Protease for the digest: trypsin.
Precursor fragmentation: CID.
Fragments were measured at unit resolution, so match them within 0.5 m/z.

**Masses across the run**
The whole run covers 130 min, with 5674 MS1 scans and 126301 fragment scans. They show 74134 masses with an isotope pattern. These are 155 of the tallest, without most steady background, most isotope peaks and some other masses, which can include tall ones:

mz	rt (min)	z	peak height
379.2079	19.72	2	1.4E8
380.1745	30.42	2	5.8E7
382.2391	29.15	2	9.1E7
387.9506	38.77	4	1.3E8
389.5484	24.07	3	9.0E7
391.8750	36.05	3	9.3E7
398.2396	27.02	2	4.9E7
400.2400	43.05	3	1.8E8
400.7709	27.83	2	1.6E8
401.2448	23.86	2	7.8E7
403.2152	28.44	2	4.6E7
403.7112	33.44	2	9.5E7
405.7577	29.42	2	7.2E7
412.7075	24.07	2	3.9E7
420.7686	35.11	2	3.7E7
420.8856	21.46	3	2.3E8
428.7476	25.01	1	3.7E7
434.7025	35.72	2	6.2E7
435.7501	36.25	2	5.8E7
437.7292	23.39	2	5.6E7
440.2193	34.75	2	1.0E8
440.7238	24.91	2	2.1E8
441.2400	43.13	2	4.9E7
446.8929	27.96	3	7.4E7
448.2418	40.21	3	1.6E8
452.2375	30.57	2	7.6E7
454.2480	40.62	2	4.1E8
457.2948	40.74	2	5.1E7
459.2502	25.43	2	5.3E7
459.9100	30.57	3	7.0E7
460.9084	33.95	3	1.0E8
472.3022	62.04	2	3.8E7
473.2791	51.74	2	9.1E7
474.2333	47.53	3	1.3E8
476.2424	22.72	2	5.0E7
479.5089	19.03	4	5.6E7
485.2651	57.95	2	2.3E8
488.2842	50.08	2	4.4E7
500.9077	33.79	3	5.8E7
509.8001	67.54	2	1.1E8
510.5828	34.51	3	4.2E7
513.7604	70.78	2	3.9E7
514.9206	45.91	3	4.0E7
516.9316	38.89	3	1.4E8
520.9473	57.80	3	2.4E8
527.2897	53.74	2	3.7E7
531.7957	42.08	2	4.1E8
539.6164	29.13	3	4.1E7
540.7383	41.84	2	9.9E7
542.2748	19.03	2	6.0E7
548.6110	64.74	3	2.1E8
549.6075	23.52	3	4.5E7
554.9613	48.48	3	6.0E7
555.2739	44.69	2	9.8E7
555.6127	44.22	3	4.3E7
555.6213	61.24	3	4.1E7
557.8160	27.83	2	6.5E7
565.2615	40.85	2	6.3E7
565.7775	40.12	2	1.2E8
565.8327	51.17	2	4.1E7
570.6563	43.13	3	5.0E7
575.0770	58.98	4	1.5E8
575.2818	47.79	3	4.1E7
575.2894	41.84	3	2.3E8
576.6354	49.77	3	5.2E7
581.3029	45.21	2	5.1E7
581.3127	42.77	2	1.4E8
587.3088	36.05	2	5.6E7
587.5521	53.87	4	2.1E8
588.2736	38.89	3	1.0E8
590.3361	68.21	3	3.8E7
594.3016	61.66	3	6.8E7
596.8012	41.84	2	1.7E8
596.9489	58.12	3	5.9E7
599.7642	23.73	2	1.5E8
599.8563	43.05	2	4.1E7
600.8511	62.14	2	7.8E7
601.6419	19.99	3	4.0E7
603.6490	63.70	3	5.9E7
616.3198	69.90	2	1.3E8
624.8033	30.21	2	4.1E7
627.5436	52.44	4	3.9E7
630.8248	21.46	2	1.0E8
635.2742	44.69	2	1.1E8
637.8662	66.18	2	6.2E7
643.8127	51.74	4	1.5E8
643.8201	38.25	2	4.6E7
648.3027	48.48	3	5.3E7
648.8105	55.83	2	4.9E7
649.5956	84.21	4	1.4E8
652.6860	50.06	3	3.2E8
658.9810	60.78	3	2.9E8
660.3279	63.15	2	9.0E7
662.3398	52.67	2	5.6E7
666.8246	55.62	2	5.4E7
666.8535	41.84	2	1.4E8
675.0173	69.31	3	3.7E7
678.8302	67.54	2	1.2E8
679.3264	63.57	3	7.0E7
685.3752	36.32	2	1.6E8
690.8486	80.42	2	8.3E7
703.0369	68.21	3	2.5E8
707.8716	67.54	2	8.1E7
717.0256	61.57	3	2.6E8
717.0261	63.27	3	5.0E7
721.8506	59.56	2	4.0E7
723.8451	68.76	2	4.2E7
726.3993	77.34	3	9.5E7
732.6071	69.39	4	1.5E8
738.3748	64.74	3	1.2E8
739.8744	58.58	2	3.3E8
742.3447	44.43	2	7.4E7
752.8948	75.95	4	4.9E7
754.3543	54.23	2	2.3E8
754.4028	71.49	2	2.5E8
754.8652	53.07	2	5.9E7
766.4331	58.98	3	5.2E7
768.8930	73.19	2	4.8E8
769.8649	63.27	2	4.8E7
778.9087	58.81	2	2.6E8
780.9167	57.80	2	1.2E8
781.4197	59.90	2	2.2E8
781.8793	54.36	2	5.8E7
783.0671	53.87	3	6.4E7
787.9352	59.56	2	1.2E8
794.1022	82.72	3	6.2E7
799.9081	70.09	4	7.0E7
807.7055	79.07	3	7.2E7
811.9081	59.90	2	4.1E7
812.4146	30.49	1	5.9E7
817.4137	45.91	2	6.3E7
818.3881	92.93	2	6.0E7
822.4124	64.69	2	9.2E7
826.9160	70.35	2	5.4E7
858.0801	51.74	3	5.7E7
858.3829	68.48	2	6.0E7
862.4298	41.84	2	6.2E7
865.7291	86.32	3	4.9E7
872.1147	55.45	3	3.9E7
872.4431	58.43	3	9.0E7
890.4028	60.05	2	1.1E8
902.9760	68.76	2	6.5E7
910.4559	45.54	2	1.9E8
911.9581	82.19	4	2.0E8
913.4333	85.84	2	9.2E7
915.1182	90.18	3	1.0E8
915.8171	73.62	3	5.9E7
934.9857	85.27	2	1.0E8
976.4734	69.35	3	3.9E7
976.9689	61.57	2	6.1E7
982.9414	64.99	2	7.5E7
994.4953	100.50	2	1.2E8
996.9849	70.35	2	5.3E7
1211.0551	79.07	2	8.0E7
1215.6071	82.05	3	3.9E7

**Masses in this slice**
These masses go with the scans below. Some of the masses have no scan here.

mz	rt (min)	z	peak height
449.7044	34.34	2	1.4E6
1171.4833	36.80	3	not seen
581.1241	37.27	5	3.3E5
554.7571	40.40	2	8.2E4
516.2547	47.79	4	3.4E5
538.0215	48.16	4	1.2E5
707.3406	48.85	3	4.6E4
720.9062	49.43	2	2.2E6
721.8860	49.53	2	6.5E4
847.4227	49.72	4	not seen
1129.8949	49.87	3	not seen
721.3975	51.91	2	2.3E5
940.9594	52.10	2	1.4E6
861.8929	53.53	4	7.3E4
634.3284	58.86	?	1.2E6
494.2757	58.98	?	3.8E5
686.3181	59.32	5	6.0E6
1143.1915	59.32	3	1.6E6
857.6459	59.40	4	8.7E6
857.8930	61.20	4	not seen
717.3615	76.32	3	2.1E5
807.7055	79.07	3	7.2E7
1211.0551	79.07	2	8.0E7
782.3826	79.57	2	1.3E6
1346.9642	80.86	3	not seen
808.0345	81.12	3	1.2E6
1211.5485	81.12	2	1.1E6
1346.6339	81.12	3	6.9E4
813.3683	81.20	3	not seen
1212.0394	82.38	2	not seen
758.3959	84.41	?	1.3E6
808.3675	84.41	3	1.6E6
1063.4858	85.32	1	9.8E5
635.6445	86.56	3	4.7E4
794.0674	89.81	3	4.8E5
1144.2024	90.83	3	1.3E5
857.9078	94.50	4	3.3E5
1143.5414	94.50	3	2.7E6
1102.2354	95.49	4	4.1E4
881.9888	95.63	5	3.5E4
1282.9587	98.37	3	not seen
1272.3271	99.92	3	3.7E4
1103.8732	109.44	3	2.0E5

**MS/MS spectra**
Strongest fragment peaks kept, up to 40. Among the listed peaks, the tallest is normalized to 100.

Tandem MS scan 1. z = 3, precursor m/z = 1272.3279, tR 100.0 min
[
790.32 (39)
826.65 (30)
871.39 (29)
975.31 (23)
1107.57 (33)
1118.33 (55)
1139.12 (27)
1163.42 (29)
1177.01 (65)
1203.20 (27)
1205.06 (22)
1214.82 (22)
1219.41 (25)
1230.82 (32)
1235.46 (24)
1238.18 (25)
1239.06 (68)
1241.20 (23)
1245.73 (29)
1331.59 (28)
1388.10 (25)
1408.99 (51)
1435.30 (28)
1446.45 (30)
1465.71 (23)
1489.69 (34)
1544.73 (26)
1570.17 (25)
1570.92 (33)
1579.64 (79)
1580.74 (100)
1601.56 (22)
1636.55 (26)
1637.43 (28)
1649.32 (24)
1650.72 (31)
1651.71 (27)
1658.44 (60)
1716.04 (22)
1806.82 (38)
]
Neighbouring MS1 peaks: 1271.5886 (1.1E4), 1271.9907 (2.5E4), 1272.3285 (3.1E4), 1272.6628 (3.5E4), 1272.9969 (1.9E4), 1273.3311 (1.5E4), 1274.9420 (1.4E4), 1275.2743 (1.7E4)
What each peak is: 1579.64 (y15), 1658.44 (y31++), 1118.33 (b20++), 790.32 (y15++), 1806.82 (b33++), 1489.69 (b13), 1650.72 (y16), 1163.42 (y22++), 1651.71 (y16 isotope), 1636.55 (b30++), 1388.10 (b25++), 1570.17 (b29-H2O++), 1649.32 (y31-H2O++), 1465.71 (y14-NH3), 1716.04 (y32++)
Candidate: VWVN(deam)GN(deam)KPGFIQFLGETQFAPGQWAGIVLDEPIGK, 35%; VWVNGNKPGFIQFLGETQ(deam)FAPGQWAGIVLDEPIGK at M+1, 25%; VWVN(deam)GNKPGFIQ(deam)FLGETQFAPGQWAGIVLDEPIGK, 15%; anything else, 25%

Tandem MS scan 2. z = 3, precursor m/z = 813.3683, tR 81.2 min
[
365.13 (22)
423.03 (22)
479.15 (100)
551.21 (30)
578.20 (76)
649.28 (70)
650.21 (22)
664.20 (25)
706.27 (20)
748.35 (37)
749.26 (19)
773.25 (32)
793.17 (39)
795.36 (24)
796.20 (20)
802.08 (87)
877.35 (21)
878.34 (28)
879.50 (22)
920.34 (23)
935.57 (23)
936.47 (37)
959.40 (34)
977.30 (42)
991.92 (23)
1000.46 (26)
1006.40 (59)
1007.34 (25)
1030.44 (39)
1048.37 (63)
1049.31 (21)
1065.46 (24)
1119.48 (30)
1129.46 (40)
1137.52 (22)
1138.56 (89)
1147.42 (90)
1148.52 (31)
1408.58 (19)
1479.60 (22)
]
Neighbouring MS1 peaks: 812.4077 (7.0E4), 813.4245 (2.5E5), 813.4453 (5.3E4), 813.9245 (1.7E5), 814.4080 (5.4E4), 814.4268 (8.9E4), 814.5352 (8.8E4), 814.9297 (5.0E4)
What each peak is: 578.20 (b12++), 793.17 (y6), 773.25 (b9), 1119.48 (y9-H2O), 551.21 (y4), 664.20 (y5), 935.57 (b18-H2O++), 920.34 (b10), 423.03 (y3), 1137.52 (y9), 877.35 (y7-NH3)
Candidate: AGAEGSSNVFSM(ox)FDQTQ(deam)IQEFK, 65%; AGAEGSSNVFSM(ox)FDQ(deam)TQIQEFK, 10%; AGAEGSSNVFSM(ox)FDQTQIQEFK at M+1, 10%; anything else, 15%

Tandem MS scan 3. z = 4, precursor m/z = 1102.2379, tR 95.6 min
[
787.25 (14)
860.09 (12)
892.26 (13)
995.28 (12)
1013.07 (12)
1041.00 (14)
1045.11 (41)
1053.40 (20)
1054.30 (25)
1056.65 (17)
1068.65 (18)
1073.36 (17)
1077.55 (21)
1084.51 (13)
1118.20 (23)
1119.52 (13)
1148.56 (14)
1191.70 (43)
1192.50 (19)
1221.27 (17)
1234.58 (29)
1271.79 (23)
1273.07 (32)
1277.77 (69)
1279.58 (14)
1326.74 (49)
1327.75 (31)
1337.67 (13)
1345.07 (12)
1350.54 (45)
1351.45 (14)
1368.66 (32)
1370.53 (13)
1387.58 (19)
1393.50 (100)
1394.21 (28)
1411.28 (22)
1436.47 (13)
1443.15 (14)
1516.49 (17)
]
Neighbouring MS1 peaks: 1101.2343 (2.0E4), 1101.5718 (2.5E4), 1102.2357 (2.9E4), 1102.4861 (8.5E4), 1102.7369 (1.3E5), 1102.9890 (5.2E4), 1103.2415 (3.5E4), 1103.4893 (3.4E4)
What each peak is: 1393.50 (y32+++), 1277.77 (y29+++), 1326.74 (y30+++), 1350.54 (y31+++), 1191.70 (y18++), 1273.07 (y19++), 1368.66 (b32+++), 1118.20 (y17++), 1077.55 (y8), 1056.65 (y24+++), 1436.47 (y33+++), 892.26 (y20+++), 1337.67 (y20++), 860.09 (y13++), 1013.07 (b16++)
Candidate: VEEAFEEEEFHEVQEYFEEEEFHEVEEFIRVEER, 99%

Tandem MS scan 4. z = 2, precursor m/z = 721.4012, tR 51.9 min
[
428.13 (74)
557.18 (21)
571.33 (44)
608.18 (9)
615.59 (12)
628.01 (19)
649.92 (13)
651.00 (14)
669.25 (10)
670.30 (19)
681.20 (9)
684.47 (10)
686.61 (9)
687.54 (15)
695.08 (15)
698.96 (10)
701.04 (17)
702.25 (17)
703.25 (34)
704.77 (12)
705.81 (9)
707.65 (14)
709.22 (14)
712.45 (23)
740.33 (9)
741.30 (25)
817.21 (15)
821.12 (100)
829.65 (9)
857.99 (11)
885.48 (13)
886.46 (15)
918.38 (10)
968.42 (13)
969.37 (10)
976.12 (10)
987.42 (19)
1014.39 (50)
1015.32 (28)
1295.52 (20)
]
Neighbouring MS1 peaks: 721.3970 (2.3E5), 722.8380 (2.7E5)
What each peak is: 428.13 (y4), 1014.39 (b10), 1015.32 (b10 isotope), 741.30 (y7), 712.45 (prec-H2O++), 557.18 (y5), 1295.52 (b13), 670.30 (y6), 885.48 (b9), 968.42 (y9)
Candidate: GDVTTQVALQ(deam)PALK, 70%; anything else, 30%

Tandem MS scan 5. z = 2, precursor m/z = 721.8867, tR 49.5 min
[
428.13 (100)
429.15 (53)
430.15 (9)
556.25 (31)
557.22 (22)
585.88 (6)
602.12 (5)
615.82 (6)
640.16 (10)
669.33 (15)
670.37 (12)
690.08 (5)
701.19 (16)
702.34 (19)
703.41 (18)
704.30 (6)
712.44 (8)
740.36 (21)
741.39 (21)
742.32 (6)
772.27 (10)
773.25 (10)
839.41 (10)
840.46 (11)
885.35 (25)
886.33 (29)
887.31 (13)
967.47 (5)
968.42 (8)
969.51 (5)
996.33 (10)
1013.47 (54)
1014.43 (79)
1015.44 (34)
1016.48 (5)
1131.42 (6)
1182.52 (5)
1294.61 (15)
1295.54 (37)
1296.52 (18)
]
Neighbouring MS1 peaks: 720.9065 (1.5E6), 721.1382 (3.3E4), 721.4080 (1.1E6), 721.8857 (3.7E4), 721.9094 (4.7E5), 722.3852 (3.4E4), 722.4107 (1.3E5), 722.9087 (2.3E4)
What each peak is: 428.13 (y4), 1014.43 (b10), 1295.54 (b13), 1015.44 (b10 isotope), 885.35 (b9), 557.22 (y5), 741.39 (y7), 1296.52 (b13 isotope), 701.19 (b7), 840.46 (y8), 772.27 (b8), 996.33 (b10-H2O), 968.42 (y9), 712.44 (prec-H2O++), 742.32 (y7 isotope), 585.88 (y11++), 969.51 (y9 isotope), 1182.52 (b12), 602.12 (b6)
Candidate: GDVTTQVALQ(deam)PALK at M+1, 65%; GDVTTQ(deam)VALQ(deam)PALK, 15%; GDVTTQ(deam)VALQPALK at M+1, 10%
Deamidation and a 13C precursor both add about 1 Da.

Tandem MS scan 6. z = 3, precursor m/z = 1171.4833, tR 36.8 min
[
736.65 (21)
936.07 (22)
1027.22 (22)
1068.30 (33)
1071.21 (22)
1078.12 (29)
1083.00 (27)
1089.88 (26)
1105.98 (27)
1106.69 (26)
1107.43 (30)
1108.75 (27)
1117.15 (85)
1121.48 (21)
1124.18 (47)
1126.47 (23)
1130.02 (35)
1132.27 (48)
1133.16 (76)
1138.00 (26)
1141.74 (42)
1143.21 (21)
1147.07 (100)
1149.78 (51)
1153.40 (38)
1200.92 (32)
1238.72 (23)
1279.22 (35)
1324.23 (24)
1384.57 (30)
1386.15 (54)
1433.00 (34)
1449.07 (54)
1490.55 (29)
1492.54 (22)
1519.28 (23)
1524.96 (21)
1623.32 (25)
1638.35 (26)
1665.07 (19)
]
What each peak is: 1384.57 (b14-H2O), 1490.55 (y13-H2O), 1108.75 (b23-H2O++)
Candidate: SANSSSDTVSVDHDSSGNQGATEPMDTETQEDGR at M+1, 30%; SANSSSDTVSVDHDSSGNQGATEPMDTETQ(deam)EDGR, 5%; anything else, 65%
Deamidation and a 13C precursor both add about 1 Da.

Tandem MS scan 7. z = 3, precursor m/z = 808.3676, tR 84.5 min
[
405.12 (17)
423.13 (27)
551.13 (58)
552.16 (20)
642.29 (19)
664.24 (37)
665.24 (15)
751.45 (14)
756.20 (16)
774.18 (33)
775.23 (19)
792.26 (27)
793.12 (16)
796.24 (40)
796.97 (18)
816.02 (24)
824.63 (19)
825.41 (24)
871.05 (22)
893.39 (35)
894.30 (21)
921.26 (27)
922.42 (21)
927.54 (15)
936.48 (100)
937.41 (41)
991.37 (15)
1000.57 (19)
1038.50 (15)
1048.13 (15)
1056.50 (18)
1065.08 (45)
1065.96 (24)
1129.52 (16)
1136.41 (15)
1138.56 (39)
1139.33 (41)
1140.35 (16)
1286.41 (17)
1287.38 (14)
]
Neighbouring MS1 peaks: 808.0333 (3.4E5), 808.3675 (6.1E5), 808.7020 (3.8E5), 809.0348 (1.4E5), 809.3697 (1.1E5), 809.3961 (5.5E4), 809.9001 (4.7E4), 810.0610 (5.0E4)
What each peak is: 936.48 (b18++), 551.13 (y4), 1065.08 (b20++), 1139.33 (b12), 1138.56 (b21++), 664.24 (y5), 893.39 (y7), 774.18 (b9), 423.13 (y3), 921.26 (b10), 792.26 (y6), 816.02 (b16++ or y13-H2O++), 894.30 (y7 isotope), 552.16 (y4 isotope), 775.23 (b9 isotope), 824.63 (y13++), 642.29 (y10++), 1000.57 (b19++), 1286.41 (b13), 405.12 (y3-H2O), 1140.35 (b12 isotope), 756.20 (b9-H2O or b15-H2O++), 1129.52 (b21-H2O++), 793.12 (y6 isotope), 1136.41 (y9), 1038.50 (y18-H2O++), 665.24 (y5 isotope), 991.37 (b19-H2O++ or b11-NH3), 1287.38 (b13 isotope), 751.45 (y12++)
Candidate: AGAEGSSN(deam)VFSMFDQTQIQEFK at M+1, 90%

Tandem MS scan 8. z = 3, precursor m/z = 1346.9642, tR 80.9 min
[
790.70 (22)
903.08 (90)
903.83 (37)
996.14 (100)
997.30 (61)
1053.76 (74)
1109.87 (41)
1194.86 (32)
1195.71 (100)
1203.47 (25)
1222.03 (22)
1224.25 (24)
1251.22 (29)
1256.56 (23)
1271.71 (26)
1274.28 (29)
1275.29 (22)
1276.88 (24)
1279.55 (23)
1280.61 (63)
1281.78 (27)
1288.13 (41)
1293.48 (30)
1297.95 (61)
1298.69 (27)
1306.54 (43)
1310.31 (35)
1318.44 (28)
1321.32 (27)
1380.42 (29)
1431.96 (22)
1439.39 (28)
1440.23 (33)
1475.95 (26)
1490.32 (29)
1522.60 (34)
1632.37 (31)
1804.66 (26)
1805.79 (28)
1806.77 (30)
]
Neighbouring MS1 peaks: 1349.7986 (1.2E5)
What each peak is: 996.14 (y18++), 903.08 (y17++), 1053.76 (y19++), 1280.61 (y35+++), 1109.87 (y20++), 1522.60 (y14), 1194.86 (y22++), 1439.39 (y27++), 1318.44 (a12), 1203.47 (y11), 1256.56 (y12-H2O), 790.70 (y15++)
Candidate: QAIDDDC(cam)NQTGQMTAGLLDWPQGTFASQVTLEGDKVK at M+1, 65%; Q(deam)AIDDDC(cam)NQTGQMTAGLLDWPQGTFASQVTLEGDKVK, 5%; anything else, 30%

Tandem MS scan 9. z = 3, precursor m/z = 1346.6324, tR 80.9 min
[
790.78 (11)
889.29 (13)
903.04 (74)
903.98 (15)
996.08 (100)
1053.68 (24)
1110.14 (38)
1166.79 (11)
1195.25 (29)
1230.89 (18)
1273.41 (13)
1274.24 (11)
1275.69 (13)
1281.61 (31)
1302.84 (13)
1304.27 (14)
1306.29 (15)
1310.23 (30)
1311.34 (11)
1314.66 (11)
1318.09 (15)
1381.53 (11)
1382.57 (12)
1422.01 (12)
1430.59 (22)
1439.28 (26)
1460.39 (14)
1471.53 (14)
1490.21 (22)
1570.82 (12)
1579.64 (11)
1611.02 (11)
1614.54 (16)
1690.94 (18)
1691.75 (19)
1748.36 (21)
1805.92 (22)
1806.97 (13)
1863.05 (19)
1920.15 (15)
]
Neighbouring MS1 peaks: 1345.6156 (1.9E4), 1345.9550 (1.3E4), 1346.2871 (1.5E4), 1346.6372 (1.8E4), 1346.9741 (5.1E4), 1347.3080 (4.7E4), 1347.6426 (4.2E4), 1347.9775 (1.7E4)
What each peak is: 996.08 (y18++), 903.04 (y17++), 1110.14 (y20++), 1281.61 (y24++), 1195.25 (y22++), 1439.28 (y27++), 1053.68 (y19++), 1805.92 (y33++), 1490.21 (y28++), 1748.36 (y32++), 1690.94 (y31++ or y16-NH3), 1230.89 (y23++), 1920.15 (y35++), 1304.27 (y36+++), 889.29 (y8), 1382.57 (b25++), 1422.01 (y13), 1579.64 (y15), 1611.02 (y30++), 1166.79 (y21++)
Candidate: QAIDDDC(cam)NQTGQMTAGLLDWPQGTFASQVTLEGDKVK, 99%

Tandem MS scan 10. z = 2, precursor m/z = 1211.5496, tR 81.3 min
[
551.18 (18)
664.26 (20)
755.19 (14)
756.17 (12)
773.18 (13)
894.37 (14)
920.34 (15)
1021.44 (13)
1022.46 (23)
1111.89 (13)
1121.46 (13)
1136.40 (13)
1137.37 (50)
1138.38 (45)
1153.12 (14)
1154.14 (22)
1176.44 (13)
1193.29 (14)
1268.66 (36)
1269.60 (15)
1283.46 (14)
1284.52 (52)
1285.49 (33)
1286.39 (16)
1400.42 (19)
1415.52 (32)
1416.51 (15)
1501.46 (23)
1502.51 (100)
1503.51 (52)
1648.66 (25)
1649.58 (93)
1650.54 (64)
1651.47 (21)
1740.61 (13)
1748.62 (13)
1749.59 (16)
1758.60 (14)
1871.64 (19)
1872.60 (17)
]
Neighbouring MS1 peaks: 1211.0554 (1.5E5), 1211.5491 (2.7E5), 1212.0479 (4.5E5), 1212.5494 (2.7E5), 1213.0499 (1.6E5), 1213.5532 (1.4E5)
What each peak is: 1502.51 (y12), 1649.58 (y13), 1650.54 (y13 isotope), 1284.52 (y10), 1503.51 (y12 isotope), 1137.37 (y9), 1415.52 (y11), 1022.46 (y8), 664.26 (y5), 1400.42 (b14), 1871.64 (b18), 551.18 (y4), 1872.60 (b18 isotope), 1749.59 (y14 isotope), 1416.51 (y11 isotope), 920.34 (b10), 894.37 (y7), 1758.60 (b17), 755.19 (b9-H2O), 1748.62 (y14), 1740.61 (b17-H2O), 1111.89 (y19++), 1176.44 (y21++), 1121.46 (b12-NH3), 773.18 (b9)
Candidate: AGAEGSSNVFSMFDQTQ(deam)IQEFK, 85%; AGAEGSSNVFSMFDQ(deam)TQIQEFK, 10%
These differ only in where the modification sits.

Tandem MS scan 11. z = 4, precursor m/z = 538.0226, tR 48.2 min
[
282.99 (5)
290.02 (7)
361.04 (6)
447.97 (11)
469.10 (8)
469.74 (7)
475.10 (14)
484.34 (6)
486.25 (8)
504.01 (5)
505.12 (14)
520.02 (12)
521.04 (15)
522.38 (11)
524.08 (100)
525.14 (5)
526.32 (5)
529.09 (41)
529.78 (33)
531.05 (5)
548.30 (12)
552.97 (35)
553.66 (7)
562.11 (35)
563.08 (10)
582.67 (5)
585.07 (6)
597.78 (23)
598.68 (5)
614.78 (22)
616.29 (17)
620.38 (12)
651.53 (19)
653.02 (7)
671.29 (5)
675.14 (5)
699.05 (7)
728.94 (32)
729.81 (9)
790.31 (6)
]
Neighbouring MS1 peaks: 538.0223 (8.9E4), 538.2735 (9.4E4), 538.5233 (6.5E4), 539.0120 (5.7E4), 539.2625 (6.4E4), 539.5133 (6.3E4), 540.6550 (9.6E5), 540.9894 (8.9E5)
What each peak is: 562.11 (y5), 728.94 (b16-H2O++), 597.78 (b14-H2O++), 475.10 (y4), 548.30 (b13-H2O++), 563.08 (y5 isotope), 290.02 (y2), 361.04 (y3), 790.31 (y7)
Candidate: RGTGGVDTAAVGAVFDISNADR, 90%

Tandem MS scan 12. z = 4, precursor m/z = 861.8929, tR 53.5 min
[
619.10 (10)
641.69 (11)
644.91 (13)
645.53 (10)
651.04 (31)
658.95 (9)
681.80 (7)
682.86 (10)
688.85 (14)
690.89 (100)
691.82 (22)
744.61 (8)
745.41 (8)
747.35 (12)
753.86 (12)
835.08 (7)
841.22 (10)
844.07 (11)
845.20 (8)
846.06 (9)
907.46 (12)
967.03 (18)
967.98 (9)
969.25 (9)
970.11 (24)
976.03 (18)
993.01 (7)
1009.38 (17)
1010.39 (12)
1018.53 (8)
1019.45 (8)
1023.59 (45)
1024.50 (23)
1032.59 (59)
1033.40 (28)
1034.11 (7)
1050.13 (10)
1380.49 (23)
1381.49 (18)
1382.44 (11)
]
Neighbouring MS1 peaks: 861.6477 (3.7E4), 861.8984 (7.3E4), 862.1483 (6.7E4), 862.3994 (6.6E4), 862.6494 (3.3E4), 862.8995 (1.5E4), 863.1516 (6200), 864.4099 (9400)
What each peak is: 690.89 (y12++), 1032.59 (b17++), 1023.59 (b17-H2O++), 651.04 (b16+++), 1380.49 (y12), 967.03 (b16-H2O++), 976.03 (b16++), 1381.49 (y12 isotope), 688.85 (b17+++), 747.35 (y13++), 907.46 (b15++), 753.86 (b12++), 681.80 (y12-H2O++)
Candidate: ESEKENYLSEHC(cam)PPLHIPGSM(ox)SEVQELC(cam)K at M+1, 80%; ESEKENYLSEHC(cam)PPLHIP(ox)GSMSEVQ(deam)ELC(cam)K, 5%; anything else, 15%

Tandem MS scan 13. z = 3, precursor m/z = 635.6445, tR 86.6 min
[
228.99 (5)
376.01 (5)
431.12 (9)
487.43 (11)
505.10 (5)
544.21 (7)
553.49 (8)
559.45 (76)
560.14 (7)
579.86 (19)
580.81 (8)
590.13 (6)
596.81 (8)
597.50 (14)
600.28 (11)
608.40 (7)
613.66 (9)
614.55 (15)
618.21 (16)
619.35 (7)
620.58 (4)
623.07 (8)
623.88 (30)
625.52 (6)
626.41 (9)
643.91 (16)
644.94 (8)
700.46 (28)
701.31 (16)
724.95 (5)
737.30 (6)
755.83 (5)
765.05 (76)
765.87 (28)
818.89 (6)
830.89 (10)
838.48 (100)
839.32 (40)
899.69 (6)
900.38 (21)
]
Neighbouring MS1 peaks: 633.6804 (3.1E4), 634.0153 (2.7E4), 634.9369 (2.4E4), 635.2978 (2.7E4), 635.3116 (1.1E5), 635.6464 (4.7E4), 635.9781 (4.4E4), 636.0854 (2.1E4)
What each peak is: 838.48 (y14++), 559.45 (y14+++), 765.05 (y13++), 700.46 (y12++), 579.86 (y10++ or b10++), 618.21 (b5), 643.91 (y11++), 614.55 (b11-H2O++), 600.28 (b5-H2O), 431.12 (y7++), 544.21 (y9++), 619.35 (b5 isotope), 376.01 (b3), 505.10 (b4)
Candidate: DLM(ox)ELQALIDSHFEAR at M+1, 90%

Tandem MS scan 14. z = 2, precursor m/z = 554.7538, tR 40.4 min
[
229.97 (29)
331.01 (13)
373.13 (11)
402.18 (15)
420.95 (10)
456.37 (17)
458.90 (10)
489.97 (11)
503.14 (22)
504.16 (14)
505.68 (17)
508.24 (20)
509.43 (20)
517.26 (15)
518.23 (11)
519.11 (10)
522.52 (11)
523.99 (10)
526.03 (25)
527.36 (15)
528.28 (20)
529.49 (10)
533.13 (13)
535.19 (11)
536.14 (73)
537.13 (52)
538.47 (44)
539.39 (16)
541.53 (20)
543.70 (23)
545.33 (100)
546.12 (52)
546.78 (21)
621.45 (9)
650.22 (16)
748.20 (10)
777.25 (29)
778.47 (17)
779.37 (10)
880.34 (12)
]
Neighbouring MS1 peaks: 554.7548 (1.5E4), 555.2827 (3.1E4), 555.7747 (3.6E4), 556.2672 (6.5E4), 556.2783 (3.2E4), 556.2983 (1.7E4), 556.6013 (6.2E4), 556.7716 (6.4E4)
What each peak is: 545.33 (prec-H2O++)
Candidate: SIESSDTQEL, 70%; anything else, 30%

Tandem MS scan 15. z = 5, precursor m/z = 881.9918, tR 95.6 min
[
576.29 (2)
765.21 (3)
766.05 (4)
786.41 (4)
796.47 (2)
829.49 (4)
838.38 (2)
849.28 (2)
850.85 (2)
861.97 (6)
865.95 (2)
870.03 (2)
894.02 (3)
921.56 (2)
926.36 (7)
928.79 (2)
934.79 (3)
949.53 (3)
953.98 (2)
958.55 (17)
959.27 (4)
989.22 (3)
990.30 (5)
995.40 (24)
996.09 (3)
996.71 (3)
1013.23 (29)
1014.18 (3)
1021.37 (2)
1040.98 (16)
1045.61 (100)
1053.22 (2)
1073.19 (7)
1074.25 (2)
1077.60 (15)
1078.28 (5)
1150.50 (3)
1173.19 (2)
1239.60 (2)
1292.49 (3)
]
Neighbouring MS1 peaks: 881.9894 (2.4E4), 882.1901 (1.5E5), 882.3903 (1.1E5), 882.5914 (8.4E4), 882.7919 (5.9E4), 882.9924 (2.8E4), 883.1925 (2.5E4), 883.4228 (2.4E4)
What each peak is: 1013.23 (b16++), 1077.60 (y8), 786.41 (y12++), 1239.60 (b10), 576.29 (b5)
Candidate: VEEAFEEEEFHEVQEYFEEEEFHEVEEFIRVEER, 90%

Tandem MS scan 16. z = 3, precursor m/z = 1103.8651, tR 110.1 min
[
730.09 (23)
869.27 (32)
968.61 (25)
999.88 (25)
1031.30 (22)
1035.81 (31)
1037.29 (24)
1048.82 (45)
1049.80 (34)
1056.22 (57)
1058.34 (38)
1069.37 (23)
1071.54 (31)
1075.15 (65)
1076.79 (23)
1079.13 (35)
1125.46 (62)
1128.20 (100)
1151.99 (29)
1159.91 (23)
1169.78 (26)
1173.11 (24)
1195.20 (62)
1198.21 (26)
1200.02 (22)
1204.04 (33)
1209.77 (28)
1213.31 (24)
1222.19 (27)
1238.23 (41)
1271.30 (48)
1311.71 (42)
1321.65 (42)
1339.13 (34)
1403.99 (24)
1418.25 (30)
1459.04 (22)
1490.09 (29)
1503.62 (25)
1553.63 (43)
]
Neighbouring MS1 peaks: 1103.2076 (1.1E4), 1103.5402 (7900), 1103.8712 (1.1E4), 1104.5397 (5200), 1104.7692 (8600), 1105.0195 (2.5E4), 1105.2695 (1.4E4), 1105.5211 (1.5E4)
What each peak is: 1075.15 (b8), 1056.22 (b16++), 1311.71 (y11), 869.27 (y7), 1198.21 (y10), 999.88 (b15++), 1173.11 (y19-H2O++), 1069.37 (y9 or y17++), 1459.04 (b23-H2O++)
Candidate: NTYYFEEKPC(cam)YLENFIQ(deam)SIFFSIDLK, 40%; NTYYFEEKPC(cam)YLENFIQSIFFSIDLK at M+1, 15%; anything else, 45%
Deamidation and a 13C precursor both add about 1 Da.

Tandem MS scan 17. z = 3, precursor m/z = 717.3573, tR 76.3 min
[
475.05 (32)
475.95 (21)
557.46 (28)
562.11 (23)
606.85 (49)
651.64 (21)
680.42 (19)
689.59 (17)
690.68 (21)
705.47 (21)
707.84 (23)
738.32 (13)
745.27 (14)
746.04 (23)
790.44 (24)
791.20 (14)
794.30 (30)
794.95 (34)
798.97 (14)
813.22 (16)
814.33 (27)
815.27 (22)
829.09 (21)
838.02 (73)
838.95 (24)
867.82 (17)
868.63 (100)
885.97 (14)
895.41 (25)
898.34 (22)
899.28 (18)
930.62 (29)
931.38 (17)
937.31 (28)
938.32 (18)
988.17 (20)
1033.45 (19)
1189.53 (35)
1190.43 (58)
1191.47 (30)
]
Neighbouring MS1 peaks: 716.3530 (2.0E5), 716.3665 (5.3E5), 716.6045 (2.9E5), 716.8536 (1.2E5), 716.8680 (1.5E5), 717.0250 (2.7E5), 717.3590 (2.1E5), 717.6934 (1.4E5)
What each peak is: 838.02 (b18++), 606.85 (b14++), 475.05 (y4), 794.30 (b17++), 930.62 (b20++), 937.31 (y8), 557.46 (b13++), 895.41 (b19++), 562.11 (y5), 988.17 (b21++ or y21-H2O++), 680.42 (b15++), 938.32 (y8 isotope), 885.97 (b19-H2O++), 738.32 (b16++)
Candidate: RGTGGVDTAAVGAVFDISNADR at M+1, 35%; anything else, 65%

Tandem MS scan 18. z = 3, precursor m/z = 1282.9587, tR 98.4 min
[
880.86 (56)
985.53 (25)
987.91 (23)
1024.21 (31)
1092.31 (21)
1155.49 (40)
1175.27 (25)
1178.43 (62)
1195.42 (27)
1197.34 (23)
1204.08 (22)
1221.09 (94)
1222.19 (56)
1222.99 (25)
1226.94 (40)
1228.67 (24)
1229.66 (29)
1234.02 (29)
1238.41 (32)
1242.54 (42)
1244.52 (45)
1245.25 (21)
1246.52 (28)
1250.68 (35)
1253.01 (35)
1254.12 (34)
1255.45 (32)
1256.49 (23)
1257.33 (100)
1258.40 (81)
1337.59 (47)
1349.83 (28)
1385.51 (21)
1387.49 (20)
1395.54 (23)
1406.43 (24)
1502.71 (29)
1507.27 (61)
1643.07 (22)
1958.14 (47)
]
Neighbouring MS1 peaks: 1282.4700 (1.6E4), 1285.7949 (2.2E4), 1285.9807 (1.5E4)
What each peak is: 880.86 (y17++ or b17++), 1242.54 (b24++), 1502.71 (b15), 987.91 (b19++), 1385.51 (y26++), 1092.31 (y10 or b21++)
Candidate: ASATGMIIMDSVEVPEENVLPNVSSLAGPFGC(cam)LNTAR, 60%; anything else, 40%

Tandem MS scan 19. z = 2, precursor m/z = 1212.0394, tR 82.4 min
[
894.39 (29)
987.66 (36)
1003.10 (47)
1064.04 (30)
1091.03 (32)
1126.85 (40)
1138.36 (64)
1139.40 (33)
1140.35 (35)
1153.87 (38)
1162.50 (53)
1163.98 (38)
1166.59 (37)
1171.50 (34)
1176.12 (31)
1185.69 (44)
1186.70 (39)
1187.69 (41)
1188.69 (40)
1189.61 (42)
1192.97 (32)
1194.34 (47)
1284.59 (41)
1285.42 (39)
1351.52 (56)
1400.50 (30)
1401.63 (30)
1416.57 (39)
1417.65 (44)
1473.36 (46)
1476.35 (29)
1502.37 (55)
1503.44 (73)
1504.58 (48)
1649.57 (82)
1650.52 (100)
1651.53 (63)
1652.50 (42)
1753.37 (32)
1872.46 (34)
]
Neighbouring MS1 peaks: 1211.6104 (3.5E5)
What each peak is: 1650.52 (y13), 1503.44 (y12), 1138.36 (y9 or b12), 1651.53 (y13 isotope), 1504.58 (y12 isotope), 1416.57 (y11), 1401.63 (b14 isotope), 1400.50 (b14), 894.39 (y7)
Candidate: AGAEGSSNVFSMFDQ(deam)TQ(deam)IQEFK, 45%; AGAEGSSNVFSMFDQ(deam)TQIQ(deam)EFK, 15%; AGAEGSSN(deam)VFSMFDQTQ(deam)IQEFK, 10%; anything else, 30%
These differ only in where the modification sits.

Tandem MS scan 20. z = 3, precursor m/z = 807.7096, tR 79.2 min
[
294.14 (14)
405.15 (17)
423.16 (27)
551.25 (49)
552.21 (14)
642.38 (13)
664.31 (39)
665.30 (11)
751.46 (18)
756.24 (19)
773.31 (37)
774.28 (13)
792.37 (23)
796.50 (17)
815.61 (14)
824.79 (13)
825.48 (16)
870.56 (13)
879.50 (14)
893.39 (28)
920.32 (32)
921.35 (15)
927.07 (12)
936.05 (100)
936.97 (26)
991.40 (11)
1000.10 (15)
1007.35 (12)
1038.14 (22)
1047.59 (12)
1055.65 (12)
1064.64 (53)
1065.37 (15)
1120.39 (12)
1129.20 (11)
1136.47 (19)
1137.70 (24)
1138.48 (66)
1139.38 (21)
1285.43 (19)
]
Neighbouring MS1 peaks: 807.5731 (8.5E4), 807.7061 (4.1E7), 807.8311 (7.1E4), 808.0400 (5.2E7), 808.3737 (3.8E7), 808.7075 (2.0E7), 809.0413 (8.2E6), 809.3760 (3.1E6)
Compared with scan 10, this peptide measures about 0.98 Da lighter. Shared peaks include that scan's b9, b10, y4 and y5.
What each peak is: 936.05 (b18++), 1138.48 (b12), 1064.64 (b20++), 551.25 (y4), 664.31 (y5), 773.31 (b9), 920.32 (b10), 893.39 (y7), 423.16 (y3), 792.37 (y6), 1038.14 (y18-H2O++), 1139.38 (b12 isotope), 1136.47 (y9), 1285.43 (b13), 751.46 (y12++), 405.15 (y3-H2O), 1000.10 (b19++), 921.35 (b10 isotope), 879.50 (b17++), 552.21 (y4 isotope), 294.14 (y2), 870.56 (b17-H2O++), 774.28 (b9 isotope), 642.38 (y10++), 824.79 (y13++), 1120.39 (b12-H2O), 1007.35 (b11), 1055.65 (b20-H2O++), 927.07 (b18-H2O++), 665.30 (y5 isotope)
Candidate: AGAEGSSNVFSMFDQTQIQEFK, 99%

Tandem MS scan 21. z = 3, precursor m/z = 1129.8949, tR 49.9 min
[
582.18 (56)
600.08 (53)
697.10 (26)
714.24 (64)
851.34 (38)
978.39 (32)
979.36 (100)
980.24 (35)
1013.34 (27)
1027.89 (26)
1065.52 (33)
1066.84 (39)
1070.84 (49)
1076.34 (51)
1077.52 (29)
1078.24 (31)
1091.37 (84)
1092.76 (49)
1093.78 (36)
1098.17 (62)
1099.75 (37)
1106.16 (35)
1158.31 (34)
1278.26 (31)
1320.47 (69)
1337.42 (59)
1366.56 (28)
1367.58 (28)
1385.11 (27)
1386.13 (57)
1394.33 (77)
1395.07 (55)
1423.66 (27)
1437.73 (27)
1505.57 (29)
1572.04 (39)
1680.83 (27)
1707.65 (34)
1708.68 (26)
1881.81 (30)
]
What each peak is: 979.36 (y8), 1394.33 (b26++), 714.24 (y6), 1337.42 (b25++), 582.18 (y10++ or y5-H2O), 600.08 (y5), 1076.34 (y9), 851.34 (y7), 980.24 (y8 isotope), 1707.65 (y15), 1881.81 (b18), 1077.52 (y9 isotope), 1505.57 (y13), 1366.56 (b13), 1367.58 (b13 isotope), 1385.11 (b26-H2O++), 1437.73 (b14), 697.10 (y6-NH3), 1708.68 (y15 isotope)
Candidate: RLLGPQNAAAVFQAQNSDVQDSPQHNPEQAR at M+1, 35%; anything else, 65%

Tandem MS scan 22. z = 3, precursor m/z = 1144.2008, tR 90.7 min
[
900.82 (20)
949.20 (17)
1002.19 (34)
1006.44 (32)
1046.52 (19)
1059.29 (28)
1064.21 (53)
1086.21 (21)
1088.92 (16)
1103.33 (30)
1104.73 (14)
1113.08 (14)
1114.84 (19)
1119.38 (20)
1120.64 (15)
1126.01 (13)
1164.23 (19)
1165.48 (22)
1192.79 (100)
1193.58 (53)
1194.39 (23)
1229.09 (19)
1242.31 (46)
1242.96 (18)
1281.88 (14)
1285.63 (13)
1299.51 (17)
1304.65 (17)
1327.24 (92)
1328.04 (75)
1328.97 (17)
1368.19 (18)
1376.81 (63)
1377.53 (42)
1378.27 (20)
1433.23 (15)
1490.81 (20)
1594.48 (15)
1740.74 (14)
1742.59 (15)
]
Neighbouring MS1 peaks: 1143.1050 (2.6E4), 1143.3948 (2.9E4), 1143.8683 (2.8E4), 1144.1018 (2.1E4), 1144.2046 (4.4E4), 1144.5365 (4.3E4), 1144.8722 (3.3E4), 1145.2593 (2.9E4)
What each peak is: 1192.79 (y22++), 1327.24 (y25++), 1376.81 (y26++), 1064.21 (y19++), 1242.31 (y23++), 1006.44 (y18++), 1164.23 (y21++), 1114.84 (b21++ or y31+++), 1046.52 (b10), 949.20 (y17++), 1299.51 (y12-NH3), 1120.64 (y20++), 1433.23 (y27++), 1285.63 (b13-H2O)
Candidate: SSYLNIVGLVGSIDN(deam)DFC(cam)GTDMTIGTDSALHR at M+1, 80%; SSYLN(deam)IVGLVGSIDN(deam)DFC(cam)GTDMTIGTDSALHR, 10%
Deamidation and a 13C precursor both add about 1 Da.

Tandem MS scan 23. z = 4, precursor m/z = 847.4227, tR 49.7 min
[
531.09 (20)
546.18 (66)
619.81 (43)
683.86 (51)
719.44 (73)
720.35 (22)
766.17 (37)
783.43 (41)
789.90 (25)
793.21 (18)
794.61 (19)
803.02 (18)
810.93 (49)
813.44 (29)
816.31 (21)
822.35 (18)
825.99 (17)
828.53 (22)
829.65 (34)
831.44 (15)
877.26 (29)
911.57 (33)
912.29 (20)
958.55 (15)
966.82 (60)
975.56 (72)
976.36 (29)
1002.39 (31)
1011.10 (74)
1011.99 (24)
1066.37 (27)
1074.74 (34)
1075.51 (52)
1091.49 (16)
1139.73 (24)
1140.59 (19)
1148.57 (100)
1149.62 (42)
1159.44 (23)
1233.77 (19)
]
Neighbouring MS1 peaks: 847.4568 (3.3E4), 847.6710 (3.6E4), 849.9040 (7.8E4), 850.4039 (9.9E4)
What each peak is: 1148.57 (y20++), 1011.10 (y18++), 719.44 (b14++), 975.56 (y17++), 546.18 (b11++), 683.86 (b13++), 810.93 (y14++), 619.81 (b12++), 783.43 (b15++), 766.17 (y20+++), 1074.74 (y19++ or b11-NH3), 911.57 (y16++), 1002.39 (y28+++), 1139.73 (y20-H2O++), 1233.77 (y22++), 1091.49 (b11), 831.44 (b16-H2O++)
Candidate: RLLGPQNAAAVFQAQNSDVQDSPQHNPEQAR, 90%

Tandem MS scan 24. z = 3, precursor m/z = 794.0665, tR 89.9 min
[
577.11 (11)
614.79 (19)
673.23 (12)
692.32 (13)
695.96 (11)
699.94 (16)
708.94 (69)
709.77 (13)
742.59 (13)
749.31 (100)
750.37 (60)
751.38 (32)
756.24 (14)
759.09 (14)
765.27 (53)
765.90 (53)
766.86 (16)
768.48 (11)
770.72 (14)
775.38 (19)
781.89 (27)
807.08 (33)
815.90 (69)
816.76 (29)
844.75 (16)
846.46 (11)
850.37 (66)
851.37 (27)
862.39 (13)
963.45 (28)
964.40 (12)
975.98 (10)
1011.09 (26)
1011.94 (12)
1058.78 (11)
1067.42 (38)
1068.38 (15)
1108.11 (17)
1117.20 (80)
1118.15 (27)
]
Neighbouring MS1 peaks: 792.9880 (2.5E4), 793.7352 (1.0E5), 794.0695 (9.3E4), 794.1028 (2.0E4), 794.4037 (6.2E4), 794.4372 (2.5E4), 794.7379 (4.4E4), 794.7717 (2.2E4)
What each peak is: 749.31 (y7), 1117.20 (b20++), 815.90 (b14++), 708.94 (b12++), 850.37 (y8), 750.37 (y7 isotope), 765.27 (b13++), 1067.42 (b19++), 963.45 (y9), 851.37 (y8 isotope), 1011.09 (b18++), 1108.11 (b20-H2O++), 844.75 (b15++), 699.94 (b12-H2O++), 692.32 (y6), 673.23 (b11++), 964.40 (y9 isotope), 577.11 (b5 or y5)
Candidate: EFN(deam)GQHFILEEAITGDFALVK at M+1, 85%; anything else, 15%

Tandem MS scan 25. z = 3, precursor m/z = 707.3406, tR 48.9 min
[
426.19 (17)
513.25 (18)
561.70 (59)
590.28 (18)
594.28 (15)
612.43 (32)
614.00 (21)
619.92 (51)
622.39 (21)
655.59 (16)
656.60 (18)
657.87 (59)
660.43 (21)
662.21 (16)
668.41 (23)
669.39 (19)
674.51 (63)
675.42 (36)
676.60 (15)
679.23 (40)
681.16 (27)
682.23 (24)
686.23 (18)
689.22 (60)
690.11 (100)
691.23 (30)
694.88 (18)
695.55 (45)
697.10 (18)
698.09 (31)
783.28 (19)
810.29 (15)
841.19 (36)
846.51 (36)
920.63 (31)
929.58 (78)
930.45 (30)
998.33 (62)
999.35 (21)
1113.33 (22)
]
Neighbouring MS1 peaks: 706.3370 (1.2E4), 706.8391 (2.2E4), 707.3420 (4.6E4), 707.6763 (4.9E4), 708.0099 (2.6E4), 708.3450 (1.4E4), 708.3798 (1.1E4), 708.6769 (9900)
What each peak is: 929.58 (y17++), 674.51 (y18+++), 998.33 (y9), 561.70 (b10++), 679.23 (y6-H2O), 1113.33 (y10), 660.43 (y12-H2O++), 999.35 (y9 isotope), 783.28 (b7), 697.10 (y6), 590.28 (b11++), 810.29 (y7)
Candidate: VYGHNVISHN(deam)GMIYC(cam)LGGK, 85%; anything else, 15%

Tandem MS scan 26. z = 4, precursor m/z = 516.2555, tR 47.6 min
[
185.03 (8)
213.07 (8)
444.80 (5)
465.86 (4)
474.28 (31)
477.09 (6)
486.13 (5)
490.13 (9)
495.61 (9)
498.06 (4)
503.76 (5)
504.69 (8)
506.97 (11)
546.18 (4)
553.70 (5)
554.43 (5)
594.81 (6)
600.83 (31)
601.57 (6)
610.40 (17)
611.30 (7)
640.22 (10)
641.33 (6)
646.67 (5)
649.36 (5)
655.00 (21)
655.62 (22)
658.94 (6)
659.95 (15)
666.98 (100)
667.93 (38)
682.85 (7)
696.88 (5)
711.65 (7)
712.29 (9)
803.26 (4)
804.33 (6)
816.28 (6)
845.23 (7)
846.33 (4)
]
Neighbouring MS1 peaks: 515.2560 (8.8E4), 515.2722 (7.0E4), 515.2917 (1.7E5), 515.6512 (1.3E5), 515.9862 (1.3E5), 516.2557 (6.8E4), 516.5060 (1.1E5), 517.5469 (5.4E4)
What each peak is: 600.83 (y17+++), 655.62 (b12++), 640.22 (y6), 495.61 (b9-H2O++ or b9-NH3++), 712.29 (b13++), 504.69 (b9++), 696.88 (y13++)
Candidate: VYGHNVISHNGMIYCLGGK, 99%

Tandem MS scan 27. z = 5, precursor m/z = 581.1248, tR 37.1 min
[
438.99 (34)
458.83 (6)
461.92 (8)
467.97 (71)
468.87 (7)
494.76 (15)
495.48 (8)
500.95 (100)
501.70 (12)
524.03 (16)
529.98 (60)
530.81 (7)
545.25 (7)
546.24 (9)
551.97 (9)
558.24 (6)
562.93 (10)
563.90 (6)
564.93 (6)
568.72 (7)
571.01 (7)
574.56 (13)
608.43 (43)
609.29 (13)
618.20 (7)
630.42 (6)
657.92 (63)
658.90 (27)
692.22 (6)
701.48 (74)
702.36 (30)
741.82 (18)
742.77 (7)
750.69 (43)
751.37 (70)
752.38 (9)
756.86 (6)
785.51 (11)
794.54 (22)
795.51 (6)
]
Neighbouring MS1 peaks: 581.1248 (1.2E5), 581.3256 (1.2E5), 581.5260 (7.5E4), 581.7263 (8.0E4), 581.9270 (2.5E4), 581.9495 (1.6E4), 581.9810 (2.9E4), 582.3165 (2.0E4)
What each peak is: 701.48 (b14++), 751.37 (y15++), 657.92 (b13++), 608.43 (b12++), 794.54 (y16++), 551.97 (b11++)
Candidate: KEASPAPKPPVLVSPSGSPQPKPGPPQAR, 90%

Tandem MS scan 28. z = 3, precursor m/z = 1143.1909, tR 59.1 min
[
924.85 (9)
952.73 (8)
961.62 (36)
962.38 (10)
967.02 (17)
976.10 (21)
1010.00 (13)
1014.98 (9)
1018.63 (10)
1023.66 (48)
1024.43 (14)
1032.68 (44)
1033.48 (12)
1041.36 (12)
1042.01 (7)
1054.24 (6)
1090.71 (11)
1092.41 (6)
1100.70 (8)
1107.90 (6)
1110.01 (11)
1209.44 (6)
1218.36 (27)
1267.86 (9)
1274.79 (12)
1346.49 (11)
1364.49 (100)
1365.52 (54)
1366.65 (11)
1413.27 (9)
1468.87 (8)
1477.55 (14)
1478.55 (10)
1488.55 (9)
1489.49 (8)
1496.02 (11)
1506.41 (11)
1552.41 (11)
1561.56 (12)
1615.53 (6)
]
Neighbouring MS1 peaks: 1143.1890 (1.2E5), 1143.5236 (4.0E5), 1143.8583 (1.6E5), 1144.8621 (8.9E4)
What each peak is: 1364.49 (y12), 1365.52 (y12 isotope), 1023.66 (b17-H2O++), 1032.68 (b17++), 961.62 (y17++), 1218.36 (b21++ or y21++), 976.10 (b16++), 967.02 (b16-H2O++), 1477.55 (y13), 1561.56 (b27++), 1274.79 (y22++), 1041.36 (y18++ or b27+++), 1110.01 (y19++ or b19++), 1346.49 (b11), 1506.41 (b12), 1478.55 (y13 isotope), 1413.27 (y24++), 1488.55 (b12-H2O)
Candidate: ESEKENYLSEHC(cam)PPLHIPGSMSEVQELC(cam)K, 90%

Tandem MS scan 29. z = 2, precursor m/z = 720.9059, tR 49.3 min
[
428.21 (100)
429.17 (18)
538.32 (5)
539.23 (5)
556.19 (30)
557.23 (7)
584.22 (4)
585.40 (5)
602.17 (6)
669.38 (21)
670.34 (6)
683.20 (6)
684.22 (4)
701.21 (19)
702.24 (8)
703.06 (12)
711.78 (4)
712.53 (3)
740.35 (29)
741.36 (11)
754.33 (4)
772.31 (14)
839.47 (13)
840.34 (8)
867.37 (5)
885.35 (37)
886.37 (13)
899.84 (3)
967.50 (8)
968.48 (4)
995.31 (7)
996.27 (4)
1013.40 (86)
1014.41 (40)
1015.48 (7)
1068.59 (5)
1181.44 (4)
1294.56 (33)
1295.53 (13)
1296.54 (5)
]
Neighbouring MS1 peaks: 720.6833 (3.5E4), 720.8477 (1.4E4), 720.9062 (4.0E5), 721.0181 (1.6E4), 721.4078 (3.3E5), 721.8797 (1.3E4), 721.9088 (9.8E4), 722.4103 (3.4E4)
What each peak is: 428.21 (y4), 1013.40 (b10), 1014.41 (b10 isotope), 885.35 (b9), 1294.56 (b13), 556.19 (y5), 740.35 (y7), 669.38 (y6), 701.21 (b7), 429.17 (y4 isotope), 772.31 (b8), 839.47 (y8), 886.37 (b9 isotope), 1295.53 (b13 isotope), 741.36 (y7 isotope), 702.24 (b7 isotope), 967.50 (y9), 840.34 (y8 isotope), 557.23 (y5 isotope), 602.17 (b6), 683.20 (b7-H2O), 670.34 (y6 isotope), 585.40 (y11++), 867.37 (b9-H2O), 1068.59 (y10), 538.32 (y5-H2O), 754.33 (b8-H2O), 1181.44 (b12), 711.78 (prec-H2O++), 584.22 (b6-H2O), 968.48 (y9 isotope)
Candidate: GDVTTQVALQPALK, 99%

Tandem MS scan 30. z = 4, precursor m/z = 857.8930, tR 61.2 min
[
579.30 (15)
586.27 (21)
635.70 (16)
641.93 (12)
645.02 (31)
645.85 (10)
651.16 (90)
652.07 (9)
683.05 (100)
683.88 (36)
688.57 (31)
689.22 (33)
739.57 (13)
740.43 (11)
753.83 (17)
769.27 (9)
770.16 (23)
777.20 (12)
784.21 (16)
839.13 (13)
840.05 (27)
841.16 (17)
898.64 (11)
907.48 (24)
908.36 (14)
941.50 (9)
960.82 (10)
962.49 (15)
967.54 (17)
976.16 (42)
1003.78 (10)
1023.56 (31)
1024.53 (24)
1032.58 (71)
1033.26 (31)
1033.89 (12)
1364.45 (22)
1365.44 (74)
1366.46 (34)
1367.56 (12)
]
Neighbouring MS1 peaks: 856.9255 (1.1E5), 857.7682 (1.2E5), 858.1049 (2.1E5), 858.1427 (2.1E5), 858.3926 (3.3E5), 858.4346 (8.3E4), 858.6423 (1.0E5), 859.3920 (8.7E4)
What each peak is: 683.05 (y12++), 651.16 (b16+++), 1032.58 (b17++), 976.16 (b16++), 1023.56 (b17-H2O++), 907.48 (b15++), 1364.45 (y12), 586.27 (b5-NH3), 753.83 (b12++), 739.57 (y13++), 898.64 (b15-H2O++ or y23-H2O+++), 1003.78 (b26+++), 769.27 (b20+++)
Candidate: ESEKENYLSEHC(cam)PPLHIPGSMSEVQELC(cam)K at M+1, 50%; ESEKENYLSEHC(cam)PPLHIPGSMSEVQ(deam)ELC(cam)K, 35%; anything else, 15%
Deamidation and a 13C precursor both add about 1 Da.

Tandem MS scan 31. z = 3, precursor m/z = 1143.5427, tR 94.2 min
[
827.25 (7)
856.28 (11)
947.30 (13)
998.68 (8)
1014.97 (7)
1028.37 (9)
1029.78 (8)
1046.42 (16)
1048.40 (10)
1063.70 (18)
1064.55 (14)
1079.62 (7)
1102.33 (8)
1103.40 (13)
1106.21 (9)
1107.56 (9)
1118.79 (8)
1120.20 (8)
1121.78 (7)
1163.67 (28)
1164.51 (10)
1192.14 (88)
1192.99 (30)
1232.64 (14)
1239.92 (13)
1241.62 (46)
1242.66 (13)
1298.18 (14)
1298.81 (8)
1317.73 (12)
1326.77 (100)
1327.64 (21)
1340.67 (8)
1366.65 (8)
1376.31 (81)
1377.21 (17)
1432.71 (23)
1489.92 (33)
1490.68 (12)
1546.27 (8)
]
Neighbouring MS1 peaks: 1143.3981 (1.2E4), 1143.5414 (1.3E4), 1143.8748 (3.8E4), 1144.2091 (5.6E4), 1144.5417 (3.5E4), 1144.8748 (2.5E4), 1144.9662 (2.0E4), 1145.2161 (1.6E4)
What each peak is: 1326.77 (y25++), 1192.14 (y22++), 1376.31 (y26++), 1241.62 (y23++), 1489.92 (y28++), 1163.67 (y21++), 1432.71 (y27++), 1063.70 (y19++), 1046.42 (b10), 1298.18 (y24++), 1103.40 (b11), 947.30 (b9), 856.28 (y8), 1028.37 (b10-H2O), 1120.20 (y20++), 1546.27 (y29++)
Candidate: SSYLNIVGLVGSIDNDFC(cam)GTDMTIGTDSALHR, 90%

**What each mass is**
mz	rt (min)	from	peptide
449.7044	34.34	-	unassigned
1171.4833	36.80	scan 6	SANSSSDTVSVDHDSSGNQGATEPMDTETQEDGR at M+1 (only a guess)
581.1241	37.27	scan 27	KEASPAPKPPVLVSPSGSPQPKPGPPQAR
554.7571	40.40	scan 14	SIESSDTQEL (uncertain)
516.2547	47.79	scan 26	VYGHNVISHNGMIYCLGGK
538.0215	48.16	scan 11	RGTGGVDTAAVGAVFDISNADR
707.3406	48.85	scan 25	VYGHNVISHN(deam)GMIYC(cam)LGGK
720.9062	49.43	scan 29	GDVTTQVALQPALK
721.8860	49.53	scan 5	GDVTTQVALQ(deam)PALK at M+1 (uncertain)
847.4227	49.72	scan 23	RLLGPQNAAAVFQAQNSDVQDSPQHNPEQAR
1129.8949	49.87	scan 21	RLLGPQNAAAVFQAQNSDVQDSPQHNPEQAR at M+1 (only a guess)
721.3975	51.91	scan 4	GDVTTQVALQ(deam)PALK (uncertain)
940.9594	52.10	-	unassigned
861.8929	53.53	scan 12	ESEKENYLSEHC(cam)PPLHIPGSM(ox)SEVQELC(cam)K at M+1 (modification uncertain)
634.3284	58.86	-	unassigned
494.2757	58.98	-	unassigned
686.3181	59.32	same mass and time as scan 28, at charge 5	ESEKENYLSEHC(cam)PPLHIPGSMSEVQELC(cam)K
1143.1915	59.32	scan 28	ESEKENYLSEHC(cam)PPLHIPGSMSEVQELC(cam)K
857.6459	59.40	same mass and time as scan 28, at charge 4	ESEKENYLSEHC(cam)PPLHIPGSMSEVQELC(cam)K
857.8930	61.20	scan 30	ESEKENYLSEHC(cam)PPLHIPGSMSEVQELC(cam)K at M+1 (uncertain)
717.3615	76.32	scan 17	RGTGGVDTAAVGAVFDISNADR at M+1 (only a guess)
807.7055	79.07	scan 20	AGAEGSSNVFSMFDQTQIQEFK
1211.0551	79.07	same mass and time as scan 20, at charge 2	AGAEGSSNVFSMFDQTQIQEFK
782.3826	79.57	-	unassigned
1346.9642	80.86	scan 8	QAIDDDC(cam)NQTGQMTAGLLDWPQGTFASQVTLEGDKVK at M+1 (uncertain)
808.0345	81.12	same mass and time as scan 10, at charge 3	AGAEGSSNVFSMFDQTQ(deam)IQEFK (site uncertain)
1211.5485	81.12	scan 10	AGAEGSSNVFSMFDQTQ(deam)IQEFK (site uncertain)
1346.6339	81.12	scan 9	QAIDDDC(cam)NQTGQMTAGLLDWPQGTFASQVTLEGDKVK
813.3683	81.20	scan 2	AGAEGSSNVFSM(ox)FDQTQ(deam)IQEFK (modification uncertain)
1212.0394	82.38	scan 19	AGAEGSSNVFSMFDQ(deam)TQ(deam)IQEFK (only a guess)
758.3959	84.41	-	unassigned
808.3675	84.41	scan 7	AGAEGSSN(deam)VFSMFDQTQIQEFK at M+1
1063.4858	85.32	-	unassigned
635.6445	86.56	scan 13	DLM(ox)ELQALIDSHFEAR at M+1
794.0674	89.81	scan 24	EFN(deam)GQHFILEEAITGDFALVK at M+1
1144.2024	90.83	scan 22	SSYLNIVGLVGSIDN(deam)DFC(cam)GTDMTIGTDSALHR at M+1 (uncertain)
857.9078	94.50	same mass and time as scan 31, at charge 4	SSYLNIVGLVGSIDNDFC(cam)GTDMTIGTDSALHR
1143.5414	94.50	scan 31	SSYLNIVGLVGSIDNDFC(cam)GTDMTIGTDSALHR
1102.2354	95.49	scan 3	VEEAFEEEEFHEVQEYFEEEEFHEVEEFIRVEER
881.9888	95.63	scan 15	VEEAFEEEEFHEVQEYFEEEEFHEVEEFIRVEER
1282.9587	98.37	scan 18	ASATGMIIMDSVEVPEENVLPNVSSLAGPFGC(cam)LNTAR (uncertain)
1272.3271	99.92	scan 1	VWVN(deam)GN(deam)KPGFIQFLGETQFAPGQWAGIVLDEPIGK (only a guess)
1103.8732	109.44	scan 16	NTYYFEEKPC(cam)YLENFIQ(deam)SIFFSIDLK (only a guess)